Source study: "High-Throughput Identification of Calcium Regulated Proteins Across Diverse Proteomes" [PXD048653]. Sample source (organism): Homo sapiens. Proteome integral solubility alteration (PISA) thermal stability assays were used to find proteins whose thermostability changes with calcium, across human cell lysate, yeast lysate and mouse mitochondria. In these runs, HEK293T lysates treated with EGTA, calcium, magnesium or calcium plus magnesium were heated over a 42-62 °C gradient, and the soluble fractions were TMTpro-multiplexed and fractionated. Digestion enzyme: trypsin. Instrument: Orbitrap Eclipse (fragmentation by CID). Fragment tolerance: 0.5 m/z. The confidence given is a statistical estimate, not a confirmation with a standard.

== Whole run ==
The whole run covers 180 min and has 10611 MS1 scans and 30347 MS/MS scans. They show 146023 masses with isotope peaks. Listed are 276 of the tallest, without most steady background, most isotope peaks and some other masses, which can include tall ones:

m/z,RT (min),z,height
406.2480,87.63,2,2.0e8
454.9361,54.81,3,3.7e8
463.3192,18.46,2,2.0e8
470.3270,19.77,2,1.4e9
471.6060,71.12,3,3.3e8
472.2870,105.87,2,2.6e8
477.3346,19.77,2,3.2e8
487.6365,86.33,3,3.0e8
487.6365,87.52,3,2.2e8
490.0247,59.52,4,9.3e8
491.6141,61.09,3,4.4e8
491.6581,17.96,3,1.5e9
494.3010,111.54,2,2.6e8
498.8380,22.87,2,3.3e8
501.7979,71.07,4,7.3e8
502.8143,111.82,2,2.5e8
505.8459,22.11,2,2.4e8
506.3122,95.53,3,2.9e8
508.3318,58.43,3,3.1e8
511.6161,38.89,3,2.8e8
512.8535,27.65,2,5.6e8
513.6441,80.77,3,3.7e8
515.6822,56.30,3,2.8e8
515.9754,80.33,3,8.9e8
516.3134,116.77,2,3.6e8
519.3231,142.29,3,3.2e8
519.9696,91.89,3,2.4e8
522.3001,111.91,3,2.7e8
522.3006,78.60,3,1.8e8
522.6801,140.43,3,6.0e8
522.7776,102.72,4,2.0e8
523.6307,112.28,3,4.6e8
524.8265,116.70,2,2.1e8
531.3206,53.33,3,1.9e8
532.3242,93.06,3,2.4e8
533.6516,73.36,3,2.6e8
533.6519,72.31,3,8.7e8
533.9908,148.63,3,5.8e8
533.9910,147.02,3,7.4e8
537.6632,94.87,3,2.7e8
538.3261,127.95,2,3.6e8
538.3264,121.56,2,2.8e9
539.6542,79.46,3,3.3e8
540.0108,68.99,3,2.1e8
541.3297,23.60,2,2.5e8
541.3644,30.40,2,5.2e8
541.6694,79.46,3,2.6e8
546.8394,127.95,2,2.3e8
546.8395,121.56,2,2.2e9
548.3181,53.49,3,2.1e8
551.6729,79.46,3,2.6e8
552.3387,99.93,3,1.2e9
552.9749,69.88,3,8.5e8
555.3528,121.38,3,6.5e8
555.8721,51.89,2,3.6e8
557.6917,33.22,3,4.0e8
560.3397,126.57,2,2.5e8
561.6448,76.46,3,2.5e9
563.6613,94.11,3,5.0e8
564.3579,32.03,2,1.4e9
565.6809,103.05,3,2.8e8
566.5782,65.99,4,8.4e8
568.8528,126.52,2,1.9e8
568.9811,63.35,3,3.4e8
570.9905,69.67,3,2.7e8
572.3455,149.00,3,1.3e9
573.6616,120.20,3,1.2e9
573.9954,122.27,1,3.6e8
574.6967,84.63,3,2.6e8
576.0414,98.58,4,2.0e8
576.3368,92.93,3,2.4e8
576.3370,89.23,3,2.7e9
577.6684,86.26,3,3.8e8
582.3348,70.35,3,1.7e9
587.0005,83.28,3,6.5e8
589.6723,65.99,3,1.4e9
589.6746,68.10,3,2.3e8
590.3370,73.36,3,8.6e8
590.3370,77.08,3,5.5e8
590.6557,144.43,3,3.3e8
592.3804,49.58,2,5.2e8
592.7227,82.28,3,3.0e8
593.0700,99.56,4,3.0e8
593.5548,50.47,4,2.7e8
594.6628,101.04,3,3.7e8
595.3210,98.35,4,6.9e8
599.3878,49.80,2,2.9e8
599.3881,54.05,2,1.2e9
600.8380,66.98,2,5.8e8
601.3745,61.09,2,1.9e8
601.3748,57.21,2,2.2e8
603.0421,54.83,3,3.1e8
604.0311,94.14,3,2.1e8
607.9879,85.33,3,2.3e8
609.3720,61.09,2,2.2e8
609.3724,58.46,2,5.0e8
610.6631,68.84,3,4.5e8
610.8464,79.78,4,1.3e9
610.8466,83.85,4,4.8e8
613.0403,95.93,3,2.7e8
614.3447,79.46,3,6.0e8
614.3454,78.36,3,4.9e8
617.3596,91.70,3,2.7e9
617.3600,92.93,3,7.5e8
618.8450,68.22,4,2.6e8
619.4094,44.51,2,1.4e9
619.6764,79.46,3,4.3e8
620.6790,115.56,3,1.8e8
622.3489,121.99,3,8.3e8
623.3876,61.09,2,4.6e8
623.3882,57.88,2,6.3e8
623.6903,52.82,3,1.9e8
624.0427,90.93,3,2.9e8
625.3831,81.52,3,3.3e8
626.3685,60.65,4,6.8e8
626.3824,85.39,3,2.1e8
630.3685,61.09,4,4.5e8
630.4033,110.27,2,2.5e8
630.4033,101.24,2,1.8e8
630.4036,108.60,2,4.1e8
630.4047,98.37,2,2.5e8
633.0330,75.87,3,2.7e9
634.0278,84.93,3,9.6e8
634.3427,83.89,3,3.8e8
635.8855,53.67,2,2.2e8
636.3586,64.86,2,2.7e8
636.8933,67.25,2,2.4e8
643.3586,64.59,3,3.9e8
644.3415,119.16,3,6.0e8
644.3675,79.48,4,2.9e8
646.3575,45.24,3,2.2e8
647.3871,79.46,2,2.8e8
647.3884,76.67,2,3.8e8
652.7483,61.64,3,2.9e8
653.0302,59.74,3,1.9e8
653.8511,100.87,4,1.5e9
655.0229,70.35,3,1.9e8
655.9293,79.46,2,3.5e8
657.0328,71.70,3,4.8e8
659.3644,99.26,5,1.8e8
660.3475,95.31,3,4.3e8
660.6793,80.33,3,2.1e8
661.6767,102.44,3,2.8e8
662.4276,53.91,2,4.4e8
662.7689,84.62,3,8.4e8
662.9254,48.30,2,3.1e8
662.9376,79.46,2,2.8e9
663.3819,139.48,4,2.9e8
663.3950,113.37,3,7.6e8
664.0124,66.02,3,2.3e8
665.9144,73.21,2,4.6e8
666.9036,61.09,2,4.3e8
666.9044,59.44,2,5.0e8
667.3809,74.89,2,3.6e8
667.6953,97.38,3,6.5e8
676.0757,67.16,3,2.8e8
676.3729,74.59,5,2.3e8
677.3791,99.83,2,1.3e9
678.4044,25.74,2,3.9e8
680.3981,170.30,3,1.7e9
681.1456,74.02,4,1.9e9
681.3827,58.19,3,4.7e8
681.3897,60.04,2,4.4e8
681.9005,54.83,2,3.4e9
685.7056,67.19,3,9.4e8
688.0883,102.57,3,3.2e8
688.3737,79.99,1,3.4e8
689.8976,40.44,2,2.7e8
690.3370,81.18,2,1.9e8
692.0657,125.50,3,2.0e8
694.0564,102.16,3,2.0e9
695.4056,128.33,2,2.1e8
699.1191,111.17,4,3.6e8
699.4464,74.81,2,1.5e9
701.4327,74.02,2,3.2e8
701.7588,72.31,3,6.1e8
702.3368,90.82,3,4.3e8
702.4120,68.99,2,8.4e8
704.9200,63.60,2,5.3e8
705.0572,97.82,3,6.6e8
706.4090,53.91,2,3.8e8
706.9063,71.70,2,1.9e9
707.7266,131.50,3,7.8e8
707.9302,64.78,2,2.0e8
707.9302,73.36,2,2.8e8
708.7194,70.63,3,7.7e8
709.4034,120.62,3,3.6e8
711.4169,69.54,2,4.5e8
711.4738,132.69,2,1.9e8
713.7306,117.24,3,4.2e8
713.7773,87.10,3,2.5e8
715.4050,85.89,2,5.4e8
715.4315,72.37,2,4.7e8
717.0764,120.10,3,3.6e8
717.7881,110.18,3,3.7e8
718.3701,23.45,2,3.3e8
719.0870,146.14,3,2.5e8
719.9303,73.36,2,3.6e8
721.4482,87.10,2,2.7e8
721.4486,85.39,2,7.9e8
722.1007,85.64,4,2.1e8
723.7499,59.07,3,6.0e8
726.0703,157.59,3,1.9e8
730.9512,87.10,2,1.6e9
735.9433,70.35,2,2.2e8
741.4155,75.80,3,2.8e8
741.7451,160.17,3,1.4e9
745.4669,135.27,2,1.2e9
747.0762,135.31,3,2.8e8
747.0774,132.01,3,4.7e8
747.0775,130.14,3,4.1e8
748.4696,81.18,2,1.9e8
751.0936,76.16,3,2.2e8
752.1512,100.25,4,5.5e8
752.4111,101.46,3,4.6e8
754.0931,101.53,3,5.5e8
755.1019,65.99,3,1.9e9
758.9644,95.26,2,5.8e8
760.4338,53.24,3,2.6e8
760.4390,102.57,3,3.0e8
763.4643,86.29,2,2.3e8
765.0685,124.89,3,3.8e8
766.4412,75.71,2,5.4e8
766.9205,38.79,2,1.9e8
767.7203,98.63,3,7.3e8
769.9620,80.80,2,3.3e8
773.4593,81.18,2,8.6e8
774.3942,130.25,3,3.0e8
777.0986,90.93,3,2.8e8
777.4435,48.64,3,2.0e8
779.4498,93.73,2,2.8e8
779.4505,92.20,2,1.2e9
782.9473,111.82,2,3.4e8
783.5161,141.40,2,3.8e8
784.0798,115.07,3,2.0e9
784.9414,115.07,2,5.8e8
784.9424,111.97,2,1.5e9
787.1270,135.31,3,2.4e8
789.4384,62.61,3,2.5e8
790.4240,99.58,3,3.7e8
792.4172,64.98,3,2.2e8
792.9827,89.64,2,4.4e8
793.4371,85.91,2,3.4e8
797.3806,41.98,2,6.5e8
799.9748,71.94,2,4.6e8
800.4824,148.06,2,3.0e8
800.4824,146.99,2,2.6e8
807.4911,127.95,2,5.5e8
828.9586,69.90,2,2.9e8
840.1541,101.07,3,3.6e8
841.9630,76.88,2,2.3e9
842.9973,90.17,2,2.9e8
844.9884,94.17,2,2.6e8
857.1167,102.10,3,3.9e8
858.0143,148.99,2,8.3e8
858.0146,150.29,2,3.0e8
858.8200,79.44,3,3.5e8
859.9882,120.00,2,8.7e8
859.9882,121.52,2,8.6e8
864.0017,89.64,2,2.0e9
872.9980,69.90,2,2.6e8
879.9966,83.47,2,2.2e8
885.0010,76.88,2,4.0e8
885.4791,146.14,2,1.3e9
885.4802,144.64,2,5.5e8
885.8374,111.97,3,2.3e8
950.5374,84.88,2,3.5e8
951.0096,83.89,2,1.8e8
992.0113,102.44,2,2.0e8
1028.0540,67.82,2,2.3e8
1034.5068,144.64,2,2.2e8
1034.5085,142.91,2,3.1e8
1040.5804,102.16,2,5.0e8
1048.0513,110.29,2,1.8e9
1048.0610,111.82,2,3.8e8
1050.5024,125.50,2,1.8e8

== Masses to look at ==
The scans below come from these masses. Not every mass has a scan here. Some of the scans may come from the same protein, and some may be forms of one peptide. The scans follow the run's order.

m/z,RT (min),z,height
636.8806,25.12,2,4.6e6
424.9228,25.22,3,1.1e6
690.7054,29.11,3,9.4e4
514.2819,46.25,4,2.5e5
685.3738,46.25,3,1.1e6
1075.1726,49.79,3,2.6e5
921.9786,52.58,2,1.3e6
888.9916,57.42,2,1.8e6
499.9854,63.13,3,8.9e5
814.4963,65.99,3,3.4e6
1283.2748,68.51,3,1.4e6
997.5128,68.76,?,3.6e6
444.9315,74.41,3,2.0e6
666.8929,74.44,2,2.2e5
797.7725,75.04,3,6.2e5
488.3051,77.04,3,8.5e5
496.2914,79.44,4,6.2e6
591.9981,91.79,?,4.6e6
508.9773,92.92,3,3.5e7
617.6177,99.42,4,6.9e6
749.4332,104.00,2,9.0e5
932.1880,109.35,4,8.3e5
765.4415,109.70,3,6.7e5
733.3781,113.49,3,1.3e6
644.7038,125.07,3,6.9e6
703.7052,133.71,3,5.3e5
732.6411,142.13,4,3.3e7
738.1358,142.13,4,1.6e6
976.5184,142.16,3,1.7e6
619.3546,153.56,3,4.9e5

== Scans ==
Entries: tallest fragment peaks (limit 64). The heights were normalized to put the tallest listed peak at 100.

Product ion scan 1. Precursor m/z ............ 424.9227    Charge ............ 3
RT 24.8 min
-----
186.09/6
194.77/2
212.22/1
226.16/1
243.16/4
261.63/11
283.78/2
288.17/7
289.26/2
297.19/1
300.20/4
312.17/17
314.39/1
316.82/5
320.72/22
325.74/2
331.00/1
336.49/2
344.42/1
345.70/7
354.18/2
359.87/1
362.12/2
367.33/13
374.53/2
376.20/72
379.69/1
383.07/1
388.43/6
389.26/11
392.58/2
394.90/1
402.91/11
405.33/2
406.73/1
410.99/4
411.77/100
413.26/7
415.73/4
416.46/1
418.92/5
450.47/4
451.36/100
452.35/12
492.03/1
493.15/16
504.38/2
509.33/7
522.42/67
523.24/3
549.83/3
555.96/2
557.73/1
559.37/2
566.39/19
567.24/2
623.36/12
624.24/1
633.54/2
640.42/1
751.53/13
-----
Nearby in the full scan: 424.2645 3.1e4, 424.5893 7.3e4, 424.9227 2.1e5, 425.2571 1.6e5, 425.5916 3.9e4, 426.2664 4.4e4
Fragment ions:
- 451.36: y1 +K[TMTpro]
- 522.42: y2 +A
- 261.63: y2²⁺
- 325.74: y3²⁺ +Q
- 354.18: y4²⁺ +G
- 509.33: b2 +[TMTpro]-FG
- 566.39: b3 +G
- 623.36: b4 +G
- 312.17: b4²⁺
- 751.53: b5 +Q
- 376.20: b5²⁺
- 504.38: y2-H2O
- 367.33: b5-H2O²⁺
- 402.91: b6-H2O²⁺ or y6-NH3²⁺
- 523.24: y2 13C
- 567.24: b3 13C
- 624.24: b4 13C
Candidate sequences: {"[TMTpro]-FGGGQAK[TMTpro]": "99%"}
From: Methionine--tRNA ligase, cytoplasmic (MARS1, P56192)

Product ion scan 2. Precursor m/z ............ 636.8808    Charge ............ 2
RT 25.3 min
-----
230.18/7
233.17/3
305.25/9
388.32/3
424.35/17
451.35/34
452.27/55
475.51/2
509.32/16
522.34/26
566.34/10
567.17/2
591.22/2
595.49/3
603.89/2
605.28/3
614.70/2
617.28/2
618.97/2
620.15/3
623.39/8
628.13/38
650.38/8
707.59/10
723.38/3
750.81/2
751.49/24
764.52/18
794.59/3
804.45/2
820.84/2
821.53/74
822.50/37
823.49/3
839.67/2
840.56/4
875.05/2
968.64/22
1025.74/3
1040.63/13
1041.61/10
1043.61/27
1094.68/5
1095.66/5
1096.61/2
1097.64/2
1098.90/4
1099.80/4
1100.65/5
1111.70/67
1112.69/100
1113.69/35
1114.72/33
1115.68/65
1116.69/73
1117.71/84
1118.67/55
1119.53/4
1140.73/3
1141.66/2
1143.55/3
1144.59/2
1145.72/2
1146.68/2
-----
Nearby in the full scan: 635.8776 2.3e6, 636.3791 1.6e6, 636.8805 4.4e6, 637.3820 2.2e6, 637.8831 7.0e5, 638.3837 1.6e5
Same neutral mass as scan 1, in a different charge state. Shared peaks include that scan's b2, b3, b4, b5, y1 and y2.
Fragment ions:
- 451.35: y1 +K[TMTpro]
- 522.34: y2 +A
- 650.38: y3 +Q
- 707.59: y4 +G
- 764.52: y5 +G
- 821.53: y6 +G
- 452.27: b1 +[TMTpro]-F
- 509.32: b2 +G
- 566.34: b3 +G
- 623.39: b4 +G
- 751.49: b5 +Q
- 605.28: b4-H2O
- 424.35: a1
- 723.38: a5
- 628.13: precursor-H2O²⁺
- 567.17: b3 13C
Candidate sequences: {"[TMTpro]-FGGGQAK[TMTpro]": "99%"}
From: Methionine--tRNA ligase, cytoplasmic (MARS1, P56192)

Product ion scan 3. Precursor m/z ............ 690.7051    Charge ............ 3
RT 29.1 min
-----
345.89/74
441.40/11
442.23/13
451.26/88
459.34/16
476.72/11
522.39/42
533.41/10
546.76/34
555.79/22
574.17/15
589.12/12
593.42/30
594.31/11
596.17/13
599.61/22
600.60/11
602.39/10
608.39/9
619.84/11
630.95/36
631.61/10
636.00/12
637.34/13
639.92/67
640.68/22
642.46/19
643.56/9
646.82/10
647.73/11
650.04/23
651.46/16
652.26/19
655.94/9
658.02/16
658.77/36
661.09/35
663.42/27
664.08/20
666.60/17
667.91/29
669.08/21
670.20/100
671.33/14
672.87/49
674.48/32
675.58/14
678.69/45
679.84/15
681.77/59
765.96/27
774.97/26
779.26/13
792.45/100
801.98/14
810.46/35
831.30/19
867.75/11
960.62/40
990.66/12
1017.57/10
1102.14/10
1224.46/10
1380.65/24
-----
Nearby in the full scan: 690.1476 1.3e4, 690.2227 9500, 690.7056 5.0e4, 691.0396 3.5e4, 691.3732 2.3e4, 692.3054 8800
Fragment ions:
- 451.26: y1 +K[TMTpro]
- 522.39: y2 +A
- 593.42: y3 +A
- 345.89: y4²⁺ +P
- 476.72: y6²⁺ +DM[Oxidation]
- 555.79: y8²⁺ +GT
- 639.92: y10²⁺ +PA
- 533.41: b2 +[TMTpro]-EV
- 792.45: b5 +STA
- 960.62: b7 +PA
- 1017.57: b8 +G
- 1380.65: b11 +TDM[Oxidation]
- 774.97: b13²⁺ +PA
- 810.46: b14²⁺ +A
- 602.39: b3-H2O
- 608.39: b10-H2O²⁺
- 681.77: b11-H2O²⁺
- 765.96: b13-H2O²⁺
- 594.31: y3 13C
Candidate sequences: {"[TMTpro]-EVSTAPAGTDM[Oxidation]PAAK[TMTpro]": "99%"}
From: Polycomb protein EED (EED, O75530)

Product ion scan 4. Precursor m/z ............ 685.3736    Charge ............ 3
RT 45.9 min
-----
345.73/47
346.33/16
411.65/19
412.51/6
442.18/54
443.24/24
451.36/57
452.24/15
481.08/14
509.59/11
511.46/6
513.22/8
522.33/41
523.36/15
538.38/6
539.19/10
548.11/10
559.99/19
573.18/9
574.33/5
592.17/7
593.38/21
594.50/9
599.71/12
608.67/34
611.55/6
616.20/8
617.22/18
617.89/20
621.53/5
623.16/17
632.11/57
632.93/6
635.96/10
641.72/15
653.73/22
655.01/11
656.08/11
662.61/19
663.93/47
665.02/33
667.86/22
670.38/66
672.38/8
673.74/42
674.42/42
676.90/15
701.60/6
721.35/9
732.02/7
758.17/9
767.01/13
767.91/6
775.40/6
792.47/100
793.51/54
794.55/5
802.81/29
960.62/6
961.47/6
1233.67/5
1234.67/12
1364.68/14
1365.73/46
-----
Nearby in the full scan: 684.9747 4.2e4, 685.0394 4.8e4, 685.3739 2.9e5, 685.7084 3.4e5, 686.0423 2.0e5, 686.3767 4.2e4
Relative to scan 3, the neutral mass is about 15.99 Da lighter. The peaks in common include scan 3's b5, b7, y1, y2, y3 and y4²⁺. Moved by the same mass, divided by the ion's charge: that scan's b11 to 1364.68, b13²⁺ to 767.01, y8²⁺ to 548.11, y10²⁺ to 632.11.
Fragment ions:
- 451.36: y1 +K[TMTpro]
- 522.33: y2 +A
- 593.38: y3 +A
- 345.73: y4²⁺ +P
- 548.11: y8²⁺
- 632.11: y10²⁺ +PA
- 667.86: y11²⁺ +A
- 721.35: b4
- 792.47: b5 +A
- 960.62: b7 +PA
- 481.08: b7²⁺
- 509.59: b8²⁺ +G
- 559.99: b9²⁺ +T
- 1233.67: b10 +D
- 617.22: b10²⁺
- 1364.68: b11 +M
- 767.01: b13²⁺ +PA
- 672.38: y4-H2O
- 673.74: b11-H2O²⁺
- 758.17: b13-H2O²⁺
- 452.24: y1 13C
- 523.36: y2 13C
- 594.50: y3 13C
- 793.51: b5 13C
Candidate sequences: {"[TMTpro]-EVSTAPAGTDMPAAK[TMTpro]": "99%"}
From: Polycomb protein EED (EED, O75530)

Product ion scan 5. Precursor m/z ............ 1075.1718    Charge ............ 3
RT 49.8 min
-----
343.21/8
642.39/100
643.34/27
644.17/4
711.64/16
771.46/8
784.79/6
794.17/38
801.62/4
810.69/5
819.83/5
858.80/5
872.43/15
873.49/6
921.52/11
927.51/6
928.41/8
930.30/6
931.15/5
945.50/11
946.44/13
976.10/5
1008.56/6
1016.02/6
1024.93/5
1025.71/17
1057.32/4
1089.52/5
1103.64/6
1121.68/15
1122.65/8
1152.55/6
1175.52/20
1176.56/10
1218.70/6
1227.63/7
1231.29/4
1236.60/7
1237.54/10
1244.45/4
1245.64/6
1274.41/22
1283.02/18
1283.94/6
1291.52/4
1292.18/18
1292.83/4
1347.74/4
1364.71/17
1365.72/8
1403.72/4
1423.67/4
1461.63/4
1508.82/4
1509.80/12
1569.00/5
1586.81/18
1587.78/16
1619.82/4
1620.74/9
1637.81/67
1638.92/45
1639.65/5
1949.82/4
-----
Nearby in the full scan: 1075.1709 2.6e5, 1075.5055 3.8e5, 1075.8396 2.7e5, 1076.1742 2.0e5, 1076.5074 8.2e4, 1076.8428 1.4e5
Fragment ions:
- 343.21: y3 +PAR
- 642.39: y6 +PSD
- 771.46: y7 +E
- 872.43: y8 +T
- 1175.52: y11 +SSE
- 1274.41: y12 +V
- 1586.81: y15 +PSQ
- 794.17: y15²⁺
- 930.30: y18²⁺ +GSE
- 921.52: b6
- 1008.56: b7 +S
- 1121.68: b8 +L
- 1236.60: b9 +D
- 1364.71: b10 +Q
- 711.64: b11²⁺ +G
- 1508.82: b12 +S
- 1637.81: b13 +E
- 1949.82: b16 +PSQ
- 1024.93: b17²⁺ +V
- 1347.74: b10-NH3
- 1403.72: b11-H2O
- 1619.82: b13-H2O
- 1620.74: b13-NH3
- 1016.02: b17-H2O²⁺
- 1283.02: b22-H2O²⁺ or b22-NH3²⁺
- 643.34: y6 13C
- 873.49: y8 13C
- 1122.65: b8 13C
- 1365.72: b10 13C
- 1587.78: y15 13C
- 1638.92: b13 13C
Candidate sequences: {"[TMTpro]-AVSETESLDQGSEPSQVSSETEPSDPAR": "90%"}
From: E3 ubiquitin-protein ligase HECW2 (HECW2, Q9P2P5)

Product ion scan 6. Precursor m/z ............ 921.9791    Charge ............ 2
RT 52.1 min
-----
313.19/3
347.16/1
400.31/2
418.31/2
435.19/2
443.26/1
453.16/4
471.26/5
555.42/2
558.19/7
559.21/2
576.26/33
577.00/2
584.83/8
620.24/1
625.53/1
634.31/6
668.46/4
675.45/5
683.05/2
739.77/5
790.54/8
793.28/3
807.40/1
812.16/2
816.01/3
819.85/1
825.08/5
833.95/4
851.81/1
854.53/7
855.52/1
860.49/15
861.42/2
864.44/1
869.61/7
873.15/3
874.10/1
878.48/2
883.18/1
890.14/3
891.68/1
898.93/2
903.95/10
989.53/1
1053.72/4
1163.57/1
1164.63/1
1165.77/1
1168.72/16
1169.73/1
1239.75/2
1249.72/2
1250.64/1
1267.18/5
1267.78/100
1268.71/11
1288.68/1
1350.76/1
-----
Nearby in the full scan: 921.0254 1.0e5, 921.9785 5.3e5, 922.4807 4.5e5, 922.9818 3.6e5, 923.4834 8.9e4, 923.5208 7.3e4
Fragment ions:
- 576.26: y6
- 675.45: y7 +V
- 418.31: b1 +[TMTpro]-L
- 555.42: b2 +H
- 668.46: b3 +L
- 854.53: b5 +AD
- 1053.72: b7 +AQ
- 1168.72: b8 +D
- 1267.78: b9 +V
- 558.19: y6-H2O
- 860.49: b14-H2O²⁺
- 1239.75: a9
- 559.21: y6-H2O 13C
- 855.52: b5 13C
- 1169.73: b8 13C
- 1268.71: b9 13C
Candidate sequences: {"[TMTpro]-LHLADAQDVPNTSAS": "99%"}
From: Coiled-coil domain-containing protein 28A (CCDC28A, Q8IWP9)

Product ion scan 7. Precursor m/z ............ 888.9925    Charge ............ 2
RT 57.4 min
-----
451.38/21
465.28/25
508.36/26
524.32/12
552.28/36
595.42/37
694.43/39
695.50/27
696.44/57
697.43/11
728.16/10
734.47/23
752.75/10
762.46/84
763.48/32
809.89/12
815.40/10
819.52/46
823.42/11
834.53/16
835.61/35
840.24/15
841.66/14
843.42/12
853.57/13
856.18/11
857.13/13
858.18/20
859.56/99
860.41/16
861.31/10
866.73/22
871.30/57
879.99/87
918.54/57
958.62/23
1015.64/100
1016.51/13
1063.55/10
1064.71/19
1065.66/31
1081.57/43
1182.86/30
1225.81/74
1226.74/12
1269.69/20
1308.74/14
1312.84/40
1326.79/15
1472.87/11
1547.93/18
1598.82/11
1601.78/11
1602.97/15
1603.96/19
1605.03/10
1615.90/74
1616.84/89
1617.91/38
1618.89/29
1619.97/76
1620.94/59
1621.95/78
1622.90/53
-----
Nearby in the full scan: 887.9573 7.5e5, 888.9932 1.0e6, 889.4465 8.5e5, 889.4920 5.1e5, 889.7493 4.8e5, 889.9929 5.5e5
Fragment ions:
- 451.38: y1 +K[TMTpro]
- 508.36: y2 +G
- 595.42: y3 +S
- 696.44: y4 +T
- 859.56: y5 +Y
- 958.62: y6 +V
- 1015.64: y7 +G
- 1225.81: y9 +PI
- 1312.84: y10 +S
- 465.28: b1 +[TMTpro]-C[Carbamidomethyl]
- 552.28: b2 +S
- 762.46: b4 +PI
- 819.52: b5 +G
- 918.54: b6 +V
- 1081.57: b7 +Y
- 1269.69: b9 +TS
- 1326.79: b10 +G
- 1063.55: b7-H2O
- 1308.74: b10-H2O
- 524.32: a2
- 734.47: a4
- 879.99: precursor-H2O²⁺
- 697.43: y4 13C
- 763.48: b4 13C
- 860.41: y5 13C
- 1016.51: y7 13C
- 1226.74: y9 13C
Candidate sequences: {"[TMTpro]-C[Carbamidomethyl]SPIGVYTSGK[TMTpro]": "99%"}
From: DNA replication licensing factor MCM5 (MCM5, P33992)

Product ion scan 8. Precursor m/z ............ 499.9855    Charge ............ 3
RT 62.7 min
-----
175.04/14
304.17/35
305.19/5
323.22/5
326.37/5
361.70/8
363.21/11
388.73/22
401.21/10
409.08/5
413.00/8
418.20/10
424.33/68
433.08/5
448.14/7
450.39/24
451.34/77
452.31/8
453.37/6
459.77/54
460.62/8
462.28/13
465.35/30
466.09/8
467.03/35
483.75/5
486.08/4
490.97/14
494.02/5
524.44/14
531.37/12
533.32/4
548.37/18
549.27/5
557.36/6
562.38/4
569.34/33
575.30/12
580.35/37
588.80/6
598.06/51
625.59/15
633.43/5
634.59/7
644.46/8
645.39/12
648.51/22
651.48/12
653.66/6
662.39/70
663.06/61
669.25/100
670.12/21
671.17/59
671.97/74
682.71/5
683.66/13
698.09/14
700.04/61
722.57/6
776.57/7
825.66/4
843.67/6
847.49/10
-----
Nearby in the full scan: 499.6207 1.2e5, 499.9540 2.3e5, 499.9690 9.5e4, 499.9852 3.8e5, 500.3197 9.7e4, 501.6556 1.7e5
Fragment ions:
- 175.04: y1 +R
- 569.34: y5
- 363.21: y6²⁺ +R
- 418.20: b1 +[TMTpro]-L
- 531.37: b2 +L
- 644.46: b3 +L
- 465.35: b5²⁺ +ER
- 557.36: b7²⁺ +PS
- 662.39: b9²⁺ +PI
- 548.37: b7-H2O²⁺
Candidate sequences: {"[TMTpro]-LLLERPSPIR": "90%"}
From: RNA-binding protein 15 (RBM15, Q96T37)

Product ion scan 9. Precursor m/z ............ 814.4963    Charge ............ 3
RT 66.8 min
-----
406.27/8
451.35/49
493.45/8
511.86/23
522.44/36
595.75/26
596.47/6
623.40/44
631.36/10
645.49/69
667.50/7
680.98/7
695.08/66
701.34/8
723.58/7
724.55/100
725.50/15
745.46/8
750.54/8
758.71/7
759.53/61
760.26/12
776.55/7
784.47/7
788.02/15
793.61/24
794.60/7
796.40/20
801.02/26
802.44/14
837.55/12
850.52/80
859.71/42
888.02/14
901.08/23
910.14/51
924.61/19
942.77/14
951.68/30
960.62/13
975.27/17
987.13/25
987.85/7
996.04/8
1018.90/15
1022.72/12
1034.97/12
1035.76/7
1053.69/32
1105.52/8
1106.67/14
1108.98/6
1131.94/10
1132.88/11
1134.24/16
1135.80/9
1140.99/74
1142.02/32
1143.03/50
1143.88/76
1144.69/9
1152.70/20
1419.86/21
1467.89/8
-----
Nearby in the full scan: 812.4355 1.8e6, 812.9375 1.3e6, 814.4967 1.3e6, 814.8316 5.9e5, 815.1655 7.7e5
Fragment ions:
- 451.35: y1 +K[TMTpro]
- 522.44: y2 +A
- 623.40: y3 +T
- 724.55: y4 +T
- 924.61: y6 +TV
- 1053.69: y7 +E
- 1152.70: y8 +V
- 1419.86: y11 +PAV
- 975.27: y13²⁺ +PK[TMTpro]
- 1018.90: y14²⁺ +S
- 406.27: b1 +[TMTpro]-T
- 493.45: b2 +S
- 1022.72: b4 +PK[TMTpro]
- 511.86: b4²⁺
- 645.49: b7²⁺ +PAV
- 695.08: b8²⁺ +V
- 759.53: b9²⁺ +E
- 859.71: b11²⁺ +TV
- 910.14: b12²⁺ +T
- 960.62: b13²⁺ +T
- 996.04: b14²⁺ +A
- 750.54: b9-H2O²⁺
- 801.02: b10-H2O²⁺
- 850.52: b11-H2O²⁺
- 901.08: b12-H2O²⁺
- 951.68: b13-H2O²⁺
- 987.13: b14-H2O²⁺
- 725.50: y4 13C
Candidate sequences: {"[TMTpro]-TSPK[TMTpro]PAVVETVTTAK[TMTpro]": "99%"}
From: Methionine--tRNA ligase, cytoplasmic (MARS1, P56192)

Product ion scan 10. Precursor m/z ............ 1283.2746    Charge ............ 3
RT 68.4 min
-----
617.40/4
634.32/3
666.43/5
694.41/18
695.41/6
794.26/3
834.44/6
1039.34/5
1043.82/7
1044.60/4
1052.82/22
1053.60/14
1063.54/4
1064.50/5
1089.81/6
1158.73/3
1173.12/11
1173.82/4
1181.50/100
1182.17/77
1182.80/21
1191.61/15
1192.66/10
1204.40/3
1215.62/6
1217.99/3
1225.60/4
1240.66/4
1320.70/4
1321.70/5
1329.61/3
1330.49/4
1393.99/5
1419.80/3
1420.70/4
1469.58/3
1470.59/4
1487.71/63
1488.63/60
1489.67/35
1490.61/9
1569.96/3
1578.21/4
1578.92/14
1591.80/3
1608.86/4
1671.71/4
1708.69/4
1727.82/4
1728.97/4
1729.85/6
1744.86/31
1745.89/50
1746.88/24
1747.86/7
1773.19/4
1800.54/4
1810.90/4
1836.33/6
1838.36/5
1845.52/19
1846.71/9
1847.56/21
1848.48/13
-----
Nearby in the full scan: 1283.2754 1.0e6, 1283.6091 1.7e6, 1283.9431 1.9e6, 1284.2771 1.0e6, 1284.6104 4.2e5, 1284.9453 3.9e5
Fragment ions:
- 634.32: y5
- 834.44: y7 +SL
- 1063.54: y9 +TQ
- 1191.61: y11 +GA
- 1320.70: y12 +E
- 1419.80: y13 +V
- 1744.86: y17
- 1181.50: y20²⁺ +PSK[TMTpro]
- 694.41: b4
- 1487.71: b11
- 1671.71: b13 +PS
- 1052.82: b14²⁺ +K[TMTpro]
- 617.40: y5-NH3
- 1727.82: y17-NH3
- 1469.58: b11-H2O
- 1470.59: b11-NH3
- 666.43: a4
- 695.41: b4 13C
- 1192.66: y11 13C
- 1488.63: b11 13C
Candidate sequences: {"[TMTpro]-SSSQPSSC[Carbamidomethyl]C[Carbamidomethyl]SDPSK[TMTpro]PGGNVEGATQSLAEQMR": "90%"}
From: Sequestosome-1 (SQSTM1, Q13501)

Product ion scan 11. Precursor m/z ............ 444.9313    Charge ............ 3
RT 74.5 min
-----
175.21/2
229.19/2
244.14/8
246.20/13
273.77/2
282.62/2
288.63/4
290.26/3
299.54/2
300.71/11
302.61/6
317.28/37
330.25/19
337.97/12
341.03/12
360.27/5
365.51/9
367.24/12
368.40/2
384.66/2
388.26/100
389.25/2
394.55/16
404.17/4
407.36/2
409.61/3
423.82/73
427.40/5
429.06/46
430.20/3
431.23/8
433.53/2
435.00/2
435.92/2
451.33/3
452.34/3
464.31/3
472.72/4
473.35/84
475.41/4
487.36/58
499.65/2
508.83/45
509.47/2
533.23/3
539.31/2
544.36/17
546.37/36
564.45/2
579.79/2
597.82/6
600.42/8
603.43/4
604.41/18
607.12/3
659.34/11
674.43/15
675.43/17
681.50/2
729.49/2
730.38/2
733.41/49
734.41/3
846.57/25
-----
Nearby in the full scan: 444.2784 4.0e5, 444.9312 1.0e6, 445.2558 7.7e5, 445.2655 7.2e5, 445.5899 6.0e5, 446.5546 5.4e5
Fragment ions:
- 175.21: y1 +R
- 246.20: y2 +A
- 317.28: y3 +A
- 388.26: y4 +A
- 487.36: y5 +V
- 244.14: y5²⁺
- 600.42: y6 +L
- 300.71: y6²⁺
- 729.49: y7 +E
- 365.51: y7²⁺
- 475.41: b2 +[TMTpro]-VA
- 604.41: b3 +E
- 733.41: b4 +E
- 367.24: b4²⁺
- 846.57: b5 +L
- 423.82: b5²⁺
- 473.35: b6²⁺ +V
- 508.83: b7²⁺ +A
- 544.36: b8²⁺ +A
- 229.19: y2-NH3
- 464.31: b6-H2O²⁺
- 389.25: y4 13C
- 734.41: b4 13C
Candidate sequences: {"[TMTpro]-VAEELVAAAR": "99%"}
From: Protein phosphatase 1F (PPM1F, P49593)

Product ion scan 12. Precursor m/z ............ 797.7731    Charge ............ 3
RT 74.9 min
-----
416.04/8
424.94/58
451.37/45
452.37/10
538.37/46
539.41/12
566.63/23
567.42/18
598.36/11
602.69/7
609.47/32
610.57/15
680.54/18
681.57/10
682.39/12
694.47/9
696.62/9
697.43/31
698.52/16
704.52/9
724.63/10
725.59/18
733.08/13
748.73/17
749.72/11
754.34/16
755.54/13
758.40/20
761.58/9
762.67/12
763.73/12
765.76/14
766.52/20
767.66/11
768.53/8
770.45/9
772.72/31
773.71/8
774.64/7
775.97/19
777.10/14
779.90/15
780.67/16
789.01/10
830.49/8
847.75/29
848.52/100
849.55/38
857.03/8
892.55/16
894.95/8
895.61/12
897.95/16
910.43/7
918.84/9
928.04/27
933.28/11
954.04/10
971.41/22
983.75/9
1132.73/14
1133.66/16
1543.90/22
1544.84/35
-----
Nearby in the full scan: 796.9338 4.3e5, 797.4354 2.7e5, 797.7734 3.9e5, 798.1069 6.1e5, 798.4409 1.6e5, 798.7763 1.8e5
Fragment ions:
- 451.37: y1 +K[TMTpro]
- 538.37: y2 +S
- 609.47: y3 +A
- 680.54: y4 +A
- 848.52: y6 +PA
- 424.94: y6²⁺
- 682.39: y11²⁺
- 775.97: y13²⁺ +ST
- 897.95: y16²⁺ +VGS
- 933.28: y17²⁺ +A
- 598.36: b7
- 697.43: b8 +V
- 754.34: b9 +G
- 1543.90: b17
- 772.72: b17²⁺
- 416.04: y6-H2O²⁺
- 910.43: b11-H2O
- 452.37: y1 13C
- 539.41: y2 13C
- 610.57: y3 13C
- 681.57: y4 13C
- 698.52: b8 13C
- 849.55: y6 13C
Candidate sequences: {"AELAAAAVGSSTTSINVPAAASK[TMTpro]": "99%"}
From: Gamma-tubulin complex component 2 (TUBGCP2, Q9BSJ2)

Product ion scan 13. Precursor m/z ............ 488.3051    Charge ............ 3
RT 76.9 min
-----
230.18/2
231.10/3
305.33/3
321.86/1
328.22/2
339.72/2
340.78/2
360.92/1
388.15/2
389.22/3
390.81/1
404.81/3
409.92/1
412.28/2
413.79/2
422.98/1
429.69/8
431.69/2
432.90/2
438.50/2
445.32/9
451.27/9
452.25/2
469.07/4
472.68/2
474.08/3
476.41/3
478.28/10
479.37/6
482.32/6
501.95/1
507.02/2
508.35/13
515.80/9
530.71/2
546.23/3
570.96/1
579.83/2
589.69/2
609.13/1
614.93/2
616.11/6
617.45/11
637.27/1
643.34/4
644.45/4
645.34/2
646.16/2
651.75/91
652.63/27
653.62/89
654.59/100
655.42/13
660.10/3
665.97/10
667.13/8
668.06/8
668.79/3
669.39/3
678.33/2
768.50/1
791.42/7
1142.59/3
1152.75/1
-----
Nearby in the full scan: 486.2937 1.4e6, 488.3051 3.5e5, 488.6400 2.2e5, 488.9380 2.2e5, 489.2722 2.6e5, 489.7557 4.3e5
Fragment ions:
- 451.27: y1 +K[TMTpro]
- 508.35: y2 +G
- 328.22: y3²⁺ +F
- 231.10: b1²⁺ +[TMTpro]-R
- 404.81: b4²⁺ +FSL
- 478.28: b5²⁺ +F
- 507.02: b6²⁺ +G
- 678.33: b3-NH3
- 452.25: y1 13C
Candidate sequences: {"[TMTpro]-RFSLFGK[TMTpro]": "85%"}
From: Spectrin beta chain, non-erythrocytic 1 (SPTBN1, Q01082) (or a close relative)

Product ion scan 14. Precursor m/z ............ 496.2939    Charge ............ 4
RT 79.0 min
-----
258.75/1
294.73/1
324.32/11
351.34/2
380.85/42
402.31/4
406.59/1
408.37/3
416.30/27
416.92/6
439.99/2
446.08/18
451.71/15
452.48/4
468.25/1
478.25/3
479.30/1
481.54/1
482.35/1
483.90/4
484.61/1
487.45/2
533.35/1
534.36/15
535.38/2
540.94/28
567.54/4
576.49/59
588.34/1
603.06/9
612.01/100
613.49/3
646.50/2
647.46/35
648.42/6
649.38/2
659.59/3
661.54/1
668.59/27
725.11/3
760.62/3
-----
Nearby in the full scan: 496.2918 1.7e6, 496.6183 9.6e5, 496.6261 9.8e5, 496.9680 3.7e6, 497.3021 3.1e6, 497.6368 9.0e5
Fragment ions:
- 540.94: y6²⁺
- 576.49: y7²⁺ +A
- 612.01: y8²⁺ +A
- 408.37: y8³⁺
- 668.59: y9²⁺ +L
- 446.08: y9³⁺
- 725.11: y10²⁺ +I
- 483.90: y10³⁺
- 534.36: b2 +[TMTpro]-TQ
- 647.46: b3 +I
- 324.32: b3²⁺
- 760.62: b4 +L
- 380.85: b4²⁺
- 567.54: y7-H2O²⁺
- 603.06: y8-H2O²⁺
- 659.59: y9-H2O²⁺
- 451.71: b6²⁺ or y1
- 535.38: b2 13C
- 648.42: b3 13C
Candidate sequences: {"[TMTpro]-TQILAASYELHK[TMTpro]": "99%"}
From: Spectrin beta chain, non-erythrocytic 1 (SPTBN1, Q01082)

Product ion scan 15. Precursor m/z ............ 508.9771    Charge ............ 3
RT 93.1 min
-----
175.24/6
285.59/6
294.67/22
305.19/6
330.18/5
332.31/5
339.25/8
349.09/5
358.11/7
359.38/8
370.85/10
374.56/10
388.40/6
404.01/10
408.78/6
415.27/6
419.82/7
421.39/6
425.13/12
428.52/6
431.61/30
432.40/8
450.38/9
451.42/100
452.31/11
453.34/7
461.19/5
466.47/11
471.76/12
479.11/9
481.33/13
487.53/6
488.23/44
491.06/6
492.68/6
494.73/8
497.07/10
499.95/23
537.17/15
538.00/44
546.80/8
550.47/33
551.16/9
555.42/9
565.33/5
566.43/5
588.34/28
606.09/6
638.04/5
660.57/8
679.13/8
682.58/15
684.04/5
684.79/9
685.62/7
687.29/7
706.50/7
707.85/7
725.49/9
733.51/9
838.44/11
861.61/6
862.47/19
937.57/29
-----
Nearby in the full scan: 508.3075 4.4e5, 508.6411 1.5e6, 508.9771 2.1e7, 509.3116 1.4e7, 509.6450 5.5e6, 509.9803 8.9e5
Fragment ions: none
Candidate sequences: unassigned

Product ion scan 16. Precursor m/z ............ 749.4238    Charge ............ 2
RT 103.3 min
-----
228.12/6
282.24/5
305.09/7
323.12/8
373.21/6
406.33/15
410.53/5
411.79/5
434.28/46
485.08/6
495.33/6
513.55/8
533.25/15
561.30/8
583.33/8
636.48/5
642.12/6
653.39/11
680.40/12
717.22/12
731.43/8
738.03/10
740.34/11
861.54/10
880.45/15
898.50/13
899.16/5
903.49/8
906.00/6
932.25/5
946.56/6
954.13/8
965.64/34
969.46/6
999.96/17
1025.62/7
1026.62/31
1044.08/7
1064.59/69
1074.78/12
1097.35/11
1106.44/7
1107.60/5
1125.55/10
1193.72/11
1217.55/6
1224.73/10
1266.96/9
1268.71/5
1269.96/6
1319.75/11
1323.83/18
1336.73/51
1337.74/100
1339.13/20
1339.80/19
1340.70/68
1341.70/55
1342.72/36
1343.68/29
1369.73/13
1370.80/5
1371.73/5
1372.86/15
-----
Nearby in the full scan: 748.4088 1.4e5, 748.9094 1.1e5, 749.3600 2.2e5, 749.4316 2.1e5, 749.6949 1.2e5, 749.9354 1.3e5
Fragment ions:
- 373.21: y3 +VVR
- 731.43: y7
- 965.64: y9 +FS
- 1064.59: y10 +V
- 434.28: b1 +[TMTpro]-E
- 680.40: b3 +VF
- 898.50: b5 +SM
- 969.46: b6 +A
- 1026.62: b7 +G
- 1125.55: b8 +V
- 1224.73: b9 +V
- 1323.83: b10 +V
- 583.33: y6-NH3
- 880.45: b5-H2O
- 406.33: a1
- 533.25: b2 or y10²⁺
- 740.34: precursor-H2O²⁺
Candidate sequences: {"[TMTpro]-EVFSMAGVVVR": "99%"}
From: Heterogeneous nuclear ribonucleoprotein M (HNRNPM, P52272)

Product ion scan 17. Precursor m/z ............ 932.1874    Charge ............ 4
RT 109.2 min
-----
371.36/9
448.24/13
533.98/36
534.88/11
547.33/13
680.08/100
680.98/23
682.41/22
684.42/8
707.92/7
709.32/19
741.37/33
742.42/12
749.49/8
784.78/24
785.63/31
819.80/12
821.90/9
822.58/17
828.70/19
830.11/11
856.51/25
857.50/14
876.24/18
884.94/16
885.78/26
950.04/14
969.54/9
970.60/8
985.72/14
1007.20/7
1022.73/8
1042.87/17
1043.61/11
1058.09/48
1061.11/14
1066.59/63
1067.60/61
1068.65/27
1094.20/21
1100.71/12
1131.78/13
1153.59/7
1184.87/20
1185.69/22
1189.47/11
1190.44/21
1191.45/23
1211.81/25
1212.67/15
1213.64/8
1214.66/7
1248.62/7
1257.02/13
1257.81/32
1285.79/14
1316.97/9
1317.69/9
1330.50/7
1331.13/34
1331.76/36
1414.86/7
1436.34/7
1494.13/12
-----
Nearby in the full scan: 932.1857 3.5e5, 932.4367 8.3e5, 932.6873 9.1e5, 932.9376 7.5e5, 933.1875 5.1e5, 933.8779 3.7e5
Fragment ions:
- 448.24: y3 +LC[Carbamidomethyl]R
- 547.33: y4 +V
- 684.42: y5 +H
- 741.37: y6 +G
- 371.36: y6²⁺
- 856.51: y7 +D
- 969.54: y8 +L
- 1066.59: y9 +P
- 533.98: y9²⁺
- 821.90: y14²⁺
- 709.32: b3 +[TMTpro]-C[Carbamidomethyl]ED
- 680.08: b6²⁺ +C[Carbamidomethyl]GK[TMTpro]
- 828.70: b9²⁺ +PLS
- 884.94: b10²⁺ +I
- 1042.87: b13²⁺ +EAD
- 1257.02: b17²⁺
- 1184.87: y21²⁺ or b26³⁺
- 742.42: y6 13C
- 857.50: y7 13C
Candidate sequences: {"[TMTpro]-C[Carbamidomethyl]EDC[Carbamidomethyl]GK[TMTpro]PLSIEADDN[Ammonia-loss]GC[Carbamidomethyl]FPLDGHVLC[Carbamidomethyl]R": "70%"}
From: Zyxin (ZYX, Q15942), if the peptide is right

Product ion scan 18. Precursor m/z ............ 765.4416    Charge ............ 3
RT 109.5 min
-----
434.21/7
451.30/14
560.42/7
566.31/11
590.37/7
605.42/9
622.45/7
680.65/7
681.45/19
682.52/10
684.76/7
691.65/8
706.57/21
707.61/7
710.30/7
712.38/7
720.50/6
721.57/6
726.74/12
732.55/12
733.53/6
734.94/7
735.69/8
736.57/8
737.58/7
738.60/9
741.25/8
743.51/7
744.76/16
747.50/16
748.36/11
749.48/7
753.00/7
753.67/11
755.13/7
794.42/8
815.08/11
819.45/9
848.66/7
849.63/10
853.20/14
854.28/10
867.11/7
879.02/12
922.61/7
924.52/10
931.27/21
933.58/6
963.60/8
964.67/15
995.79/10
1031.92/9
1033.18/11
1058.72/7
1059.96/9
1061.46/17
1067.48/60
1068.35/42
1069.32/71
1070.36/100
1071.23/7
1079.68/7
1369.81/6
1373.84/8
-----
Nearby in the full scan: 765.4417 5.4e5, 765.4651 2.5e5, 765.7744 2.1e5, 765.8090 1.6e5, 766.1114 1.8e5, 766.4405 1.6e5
Fragment ions:
- 451.30: y1 +K[TMTpro]
- 720.50: y3 +IR
- 560.42: y7²⁺
- 681.45: y9²⁺ +LE
- 738.60: y10²⁺ +N
- 867.11: y12²⁺ +WA
- 931.27: y13²⁺ +Q
- 434.21: b1 +[TMTpro]-E
- 819.45: b4 +QWA
- 933.58: b5 +N
- 590.37: y2-NH3
- 743.51: b10-H2O²⁺
Candidate sequences: {"[TMTpro]-EQWANLEQLSAIRK[TMTpro]": "90%"}
From: Spectrin beta chain, non-erythrocytic 1 (SPTBN1, Q01082)

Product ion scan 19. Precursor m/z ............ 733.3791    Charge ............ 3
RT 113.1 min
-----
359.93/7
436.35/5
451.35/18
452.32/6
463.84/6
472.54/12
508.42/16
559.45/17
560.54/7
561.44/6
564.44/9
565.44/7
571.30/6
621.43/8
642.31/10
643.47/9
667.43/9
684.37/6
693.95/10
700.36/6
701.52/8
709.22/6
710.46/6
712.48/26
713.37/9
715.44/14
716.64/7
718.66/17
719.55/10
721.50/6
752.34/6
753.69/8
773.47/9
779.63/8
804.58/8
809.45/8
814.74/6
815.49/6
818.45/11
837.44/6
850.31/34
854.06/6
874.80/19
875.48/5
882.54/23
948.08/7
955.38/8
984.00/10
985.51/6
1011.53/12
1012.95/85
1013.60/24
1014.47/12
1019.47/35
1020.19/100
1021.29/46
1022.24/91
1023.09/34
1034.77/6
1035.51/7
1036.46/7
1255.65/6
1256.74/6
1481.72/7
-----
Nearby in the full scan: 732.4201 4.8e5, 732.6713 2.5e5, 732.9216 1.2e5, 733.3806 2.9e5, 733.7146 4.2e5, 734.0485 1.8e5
Fragment ions:
- 571.30: y5
- 642.31: y6 +A
- 773.47: y7 +M
- 472.54: y8²⁺ +R[Methyl]
- 436.35: b1 +[TMTpro]-M
- 564.44: b3 +GA
- 621.43: b4 +G
- 752.34: b5 +M
- 809.45: b6 +G
- 1013.60: b8 +FG
- 1255.65: b10 +LE
- 814.74: b13²⁺ +R[Methyl]MA
- 850.31: b14²⁺ +A
- 955.38: b16²⁺ +PI
- 1012.95: b17²⁺ +D
- 985.51: a8
- 1014.47: b8 13C
- 1256.74: b10 13C
Candidate sequences: {"[TMTpro]-MGAGMGFGLER[Methyl]MAAPIDR": "85%"}
From: Heterogeneous nuclear ribonucleoprotein M (HNRNPM, P52272)

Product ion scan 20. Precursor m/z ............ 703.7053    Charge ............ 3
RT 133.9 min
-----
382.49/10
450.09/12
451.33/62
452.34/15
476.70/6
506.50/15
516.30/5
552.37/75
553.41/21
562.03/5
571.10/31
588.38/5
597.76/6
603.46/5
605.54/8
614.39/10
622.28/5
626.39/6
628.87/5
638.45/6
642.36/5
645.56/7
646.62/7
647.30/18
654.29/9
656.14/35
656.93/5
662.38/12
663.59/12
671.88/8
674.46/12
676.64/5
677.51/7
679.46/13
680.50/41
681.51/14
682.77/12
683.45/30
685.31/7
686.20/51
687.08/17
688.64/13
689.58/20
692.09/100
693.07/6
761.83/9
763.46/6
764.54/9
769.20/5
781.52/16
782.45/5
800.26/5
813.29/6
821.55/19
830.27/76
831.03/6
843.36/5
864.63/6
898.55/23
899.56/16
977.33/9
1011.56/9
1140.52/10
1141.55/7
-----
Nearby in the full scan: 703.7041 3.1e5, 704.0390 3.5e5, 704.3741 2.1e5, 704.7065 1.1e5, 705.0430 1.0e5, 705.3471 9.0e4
Fragment ions:
- 451.33: y1 +K[TMTpro]
- 552.37: y2 +T
- 680.50: y3 +Q
- 781.52: y4 +T
- 656.14: y9²⁺
- 898.55: b4
- 1011.56: b5 +L
- 506.50: b5²⁺
- 1140.52: b6 +E
- 571.10: b6²⁺
- 614.39: b7²⁺ +S
- 830.27: b11²⁺
- 662.38: y3-H2O
- 763.46: y4-H2O
- 764.54: y4-NH3
- 864.63: y5-H2O
- 642.36: a2
- 553.41: y2 13C
- 681.51: y3 13C
- 782.45: y4 13C
- 899.56: b4 13C
- 1141.55: b6 13C
Candidate sequences: {"[TMTpro]-M[Oxidation]W[Dioxidation]EVLESTTQTK[TMTpro]": "80%"}
From: Spectrin beta chain, non-erythrocytic 1 (SPTBN1, Q01082), if the peptide is right

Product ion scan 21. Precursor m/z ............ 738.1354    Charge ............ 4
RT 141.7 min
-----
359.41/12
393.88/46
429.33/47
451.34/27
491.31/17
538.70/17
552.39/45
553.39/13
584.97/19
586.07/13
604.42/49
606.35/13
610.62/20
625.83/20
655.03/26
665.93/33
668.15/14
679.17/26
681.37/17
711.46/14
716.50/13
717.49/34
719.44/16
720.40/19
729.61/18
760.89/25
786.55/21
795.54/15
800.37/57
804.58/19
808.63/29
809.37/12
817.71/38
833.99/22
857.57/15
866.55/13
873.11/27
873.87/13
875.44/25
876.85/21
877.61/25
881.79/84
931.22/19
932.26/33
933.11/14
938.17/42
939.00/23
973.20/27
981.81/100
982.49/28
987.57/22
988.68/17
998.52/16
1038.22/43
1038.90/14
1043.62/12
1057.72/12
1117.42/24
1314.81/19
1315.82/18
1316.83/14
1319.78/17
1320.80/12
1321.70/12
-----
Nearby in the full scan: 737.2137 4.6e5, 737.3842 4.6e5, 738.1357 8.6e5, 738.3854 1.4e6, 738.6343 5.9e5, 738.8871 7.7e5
Fragment ions:
- 451.34: y1 +K[TMTpro]
- 552.39: y2 +T
- 681.37: y3 +E
- 795.54: y4 +N
- 817.71: y10²⁺
- 881.79: y11²⁺ +Q
- 938.17: y12²⁺ +I
- 981.81: y13²⁺ +S
- 1038.22: y14²⁺ +L
- 491.31: b2 +[TMTpro]-DA
- 604.42: b3 +L
- 717.49: b4 +L
- 804.58: b5 +S
- 875.44: b6 +A
- 998.52: b15²⁺
- 786.55: b5-H2O
- 1057.72: b8-H2O
- 553.39: y2 13C
Candidate sequences: {"[TMTpro]-DALLSALSIQNYHLEC[Carbamidomethyl]NETK[TMTpro] plus a sodium ion in place of a proton (+21.982 Da), site not determined": "90%"}
From: Spectrin beta chain, non-erythrocytic 1 (SPTBN1, Q01082)

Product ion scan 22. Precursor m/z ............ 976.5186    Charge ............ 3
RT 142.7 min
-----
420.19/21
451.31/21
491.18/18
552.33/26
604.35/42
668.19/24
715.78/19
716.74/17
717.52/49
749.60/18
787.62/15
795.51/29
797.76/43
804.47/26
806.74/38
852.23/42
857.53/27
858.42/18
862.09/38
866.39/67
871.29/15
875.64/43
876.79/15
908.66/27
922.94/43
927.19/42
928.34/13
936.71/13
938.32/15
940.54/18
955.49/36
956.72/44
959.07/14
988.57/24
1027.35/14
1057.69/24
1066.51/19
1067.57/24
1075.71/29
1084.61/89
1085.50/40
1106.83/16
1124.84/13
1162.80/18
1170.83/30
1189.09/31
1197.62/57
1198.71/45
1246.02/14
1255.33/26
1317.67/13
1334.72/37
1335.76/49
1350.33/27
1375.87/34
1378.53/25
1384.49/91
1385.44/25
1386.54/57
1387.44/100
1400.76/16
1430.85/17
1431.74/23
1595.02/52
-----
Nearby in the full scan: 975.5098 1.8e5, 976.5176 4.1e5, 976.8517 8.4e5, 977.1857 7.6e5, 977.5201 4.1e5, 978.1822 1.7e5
Against scan 21, the neutral mass is about 21.98 Da lighter. The peaks in common include scan 21's b2, b3, b4, b5, b6, y1, y2 and y4. Moved by the same mass, divided by the ion's charge: that scan's y10²⁺ to 806.74, y12²⁺ to 927.19, y14²⁺ to 1027.35.
Fragment ions:
- 451.31: y1 +K[TMTpro]
- 552.33: y2 +T
- 795.51: y4 +NE
- 955.49: y5 +C[Carbamidomethyl]
- 1084.61: y6 +E
- 1197.62: y7 +L
- 1334.72: y8 +H
- 668.19: y8²⁺
- 749.60: y9²⁺ +Y
- 806.74: y10²⁺ +N
- 927.19: y12²⁺ +IQ
- 1027.35: y14²⁺ +LS
- 1162.80: y17²⁺ +LSA
- 420.19: b1 +[TMTpro]-D
- 491.18: b2 +A
- 604.35: b3 +L
- 717.52: b4 +L
- 804.47: b5 +S
- 875.64: b6 +A
- 988.57: b7 +L
- 1075.71: b8 +S
- 1430.85: b11 +IQN
- 797.76: b12²⁺ +Y
- 866.39: b13²⁺ +H
- 922.94: b14²⁺ +L
- 1189.09: b18²⁺
- 1317.67: y8-NH3
- 1057.69: b8-H2O
- 1170.83: b9-H2O
- 876.79: b6 13C
- 1085.50: y6 13C
- 1198.71: y7 13C
Candidate sequences: {"[TMTpro]-DALLSALSIQNYHLEC[Carbamidomethyl]NETK[TMTpro]": "99%"}
From: Spectrin beta chain, non-erythrocytic 1 (SPTBN1, Q01082)

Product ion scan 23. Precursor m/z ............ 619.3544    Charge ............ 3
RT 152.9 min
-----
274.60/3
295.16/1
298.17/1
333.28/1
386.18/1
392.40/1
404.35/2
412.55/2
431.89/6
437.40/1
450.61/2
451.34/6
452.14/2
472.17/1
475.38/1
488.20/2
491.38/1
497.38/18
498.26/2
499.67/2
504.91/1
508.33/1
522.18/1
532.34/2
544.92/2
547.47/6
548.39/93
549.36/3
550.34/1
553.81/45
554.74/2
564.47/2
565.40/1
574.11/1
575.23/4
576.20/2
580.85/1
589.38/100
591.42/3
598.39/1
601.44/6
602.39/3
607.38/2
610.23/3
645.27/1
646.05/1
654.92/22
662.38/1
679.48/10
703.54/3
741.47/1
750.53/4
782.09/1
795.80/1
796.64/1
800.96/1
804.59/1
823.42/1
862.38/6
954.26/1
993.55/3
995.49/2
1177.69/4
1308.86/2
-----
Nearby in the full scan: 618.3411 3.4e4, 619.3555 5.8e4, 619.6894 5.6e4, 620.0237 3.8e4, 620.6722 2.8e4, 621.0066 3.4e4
Fragment ions:
- 451.34: y1 +K[TMTpro]
- 548.39: y2 +P
- 679.48: y3 +M
- 750.53: y4 +A
- 862.38: b5
- 431.89: b5²⁺
- 993.55: b6 +M
- 497.38: b6²⁺
- 553.81: b7²⁺ +L
- 1177.69: b8 +A
- 589.38: b8²⁺
- 654.92: b9²⁺ +M
- 703.54: b10²⁺ +P
- 601.44: b3-NH3
- 544.92: b7-H2O²⁺
- 549.36: y2 13C
- 602.39: b3-NH3 13C
Candidate sequences: {"[TMTpro]-TVIEDMLAMPK[TMTpro]": "99%"}
From: Growth arrest-specific protein 1 (GAS1, P54826)

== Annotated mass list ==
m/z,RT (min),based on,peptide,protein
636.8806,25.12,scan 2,[TMTpro]-FGGGQAK[TMTpro],MARS1
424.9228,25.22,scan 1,[TMTpro]-FGGGQAK[TMTpro],MARS1
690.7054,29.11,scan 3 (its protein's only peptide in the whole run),[TMTpro]-EVSTAPAGTDM[Oxidation]PAAK[TMTpro],EED (rests on one peptide)
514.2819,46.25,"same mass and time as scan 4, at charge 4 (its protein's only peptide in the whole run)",[TMTpro]-EVSTAPAGTDMPAAK[TMTpro],EED (rests on one peptide)
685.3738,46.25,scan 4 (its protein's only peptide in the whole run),[TMTpro]-EVSTAPAGTDMPAAK[TMTpro],EED (rests on one peptide)
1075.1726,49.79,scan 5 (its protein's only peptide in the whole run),[TMTpro]-AVSETESLDQGSEPSQVSSETEPSDPAR,HECW2 (rests on one peptide)
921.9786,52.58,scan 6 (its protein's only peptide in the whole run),[TMTpro]-LHLADAQDVPNTSAS,CCDC28A (rests on one peptide)
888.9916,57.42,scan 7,[TMTpro]-C[Carbamidomethyl]SPIGVYTSGK[TMTpro],MCM5
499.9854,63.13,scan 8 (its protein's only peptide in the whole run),[TMTpro]-LLLERPSPIR,RBM15 (rests on one peptide)
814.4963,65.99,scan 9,[TMTpro]-TSPK[TMTpro]PAVVETVTTAK[TMTpro],MARS1
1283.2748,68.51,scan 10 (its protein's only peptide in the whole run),[TMTpro]-SSSQPSSC[Carbamidomethyl]C[Carbamidomethyl]SDPSK[TMTpro]PGGNVEGATQSLAEQMR,SQSTM1 (rests on one peptide)
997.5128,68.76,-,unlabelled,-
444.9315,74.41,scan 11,[TMTpro]-VAEELVAAAR,PPM1F
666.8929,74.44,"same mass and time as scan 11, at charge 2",[TMTpro]-VAEELVAAAR,PPM1F
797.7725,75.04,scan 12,AELAAAAVGSSTTSINVPAAASK[TMTpro],TUBGCP2
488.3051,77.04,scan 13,[TMTpro]-RFSLFGK[TMTpro],SPTBN1 (or a close relative)
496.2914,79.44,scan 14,[TMTpro]-TQILAASYELHK[TMTpro],SPTBN1
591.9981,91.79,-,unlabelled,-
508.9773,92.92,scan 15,unlabelled,-
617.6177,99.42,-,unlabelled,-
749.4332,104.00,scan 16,[TMTpro]-EVFSMAGVVVR,HNRNPM
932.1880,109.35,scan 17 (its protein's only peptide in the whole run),[TMTpro]-C[Carbamidomethyl]EDC[Carbamidomethyl]GK[TMTpro]PLSIEADDN[Ammonia-loss]GC[Carbamidomethyl]FPLDGHVLC[Carbamidomethyl]R (uncertain),"ZYX, if the peptide is right (rests on one peptide)"
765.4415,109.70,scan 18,[TMTpro]-EQWANLEQLSAIRK[TMTpro],SPTBN1
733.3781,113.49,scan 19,[TMTpro]-MGAGMGFGLER[Methyl]MAAPIDR,HNRNPM
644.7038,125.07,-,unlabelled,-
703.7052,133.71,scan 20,[TMTpro]-M[Oxidation]W[Dioxidation]EVLESTTQTK[TMTpro] (uncertain),"SPTBN1, if the peptide is right"
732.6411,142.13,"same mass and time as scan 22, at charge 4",[TMTpro]-DALLSALSIQNYHLEC[Carbamidomethyl]NETK[TMTpro],SPTBN1
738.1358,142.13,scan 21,[TMTpro]-DALLSALSIQNYHLEC[Carbamidomethyl]NETK[TMTpro] + a sodium ion in place of a proton (+21.982 Da) (site open),SPTBN1
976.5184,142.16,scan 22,[TMTpro]-DALLSALSIQNYHLEC[Carbamidomethyl]NETK[TMTpro],SPTBN1
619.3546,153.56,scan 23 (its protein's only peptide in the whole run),[TMTpro]-TVIEDMLAMPK[TMTpro],GAS1 (rests on one peptide)

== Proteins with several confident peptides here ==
- Scans 1, 2 and 9: 2 peptides of Methionine--tRNA ligase, cytoplasmic (MARS1, P56192). These scans cover residues 817-838 of its 900 residues.
- Scans 13, 14, 18, 21 and 22: 4 peptides of Spectrin beta chain, non-erythrocytic 1 (SPTBN1, Q01082). These scans cover residues 724-737, 949-968, 1798-1809 and 2356-2362 of its 2364 residues. 1 of the peptides could also come from a close relative. Scan 20 may belong here too.
- Scans 16 and 19: 2 peptides of Heterogeneous nuclear ribonucleoprotein M (HNRNPM, P52272). These scans cover residues 222-232 and 486-503 of its 730 residues.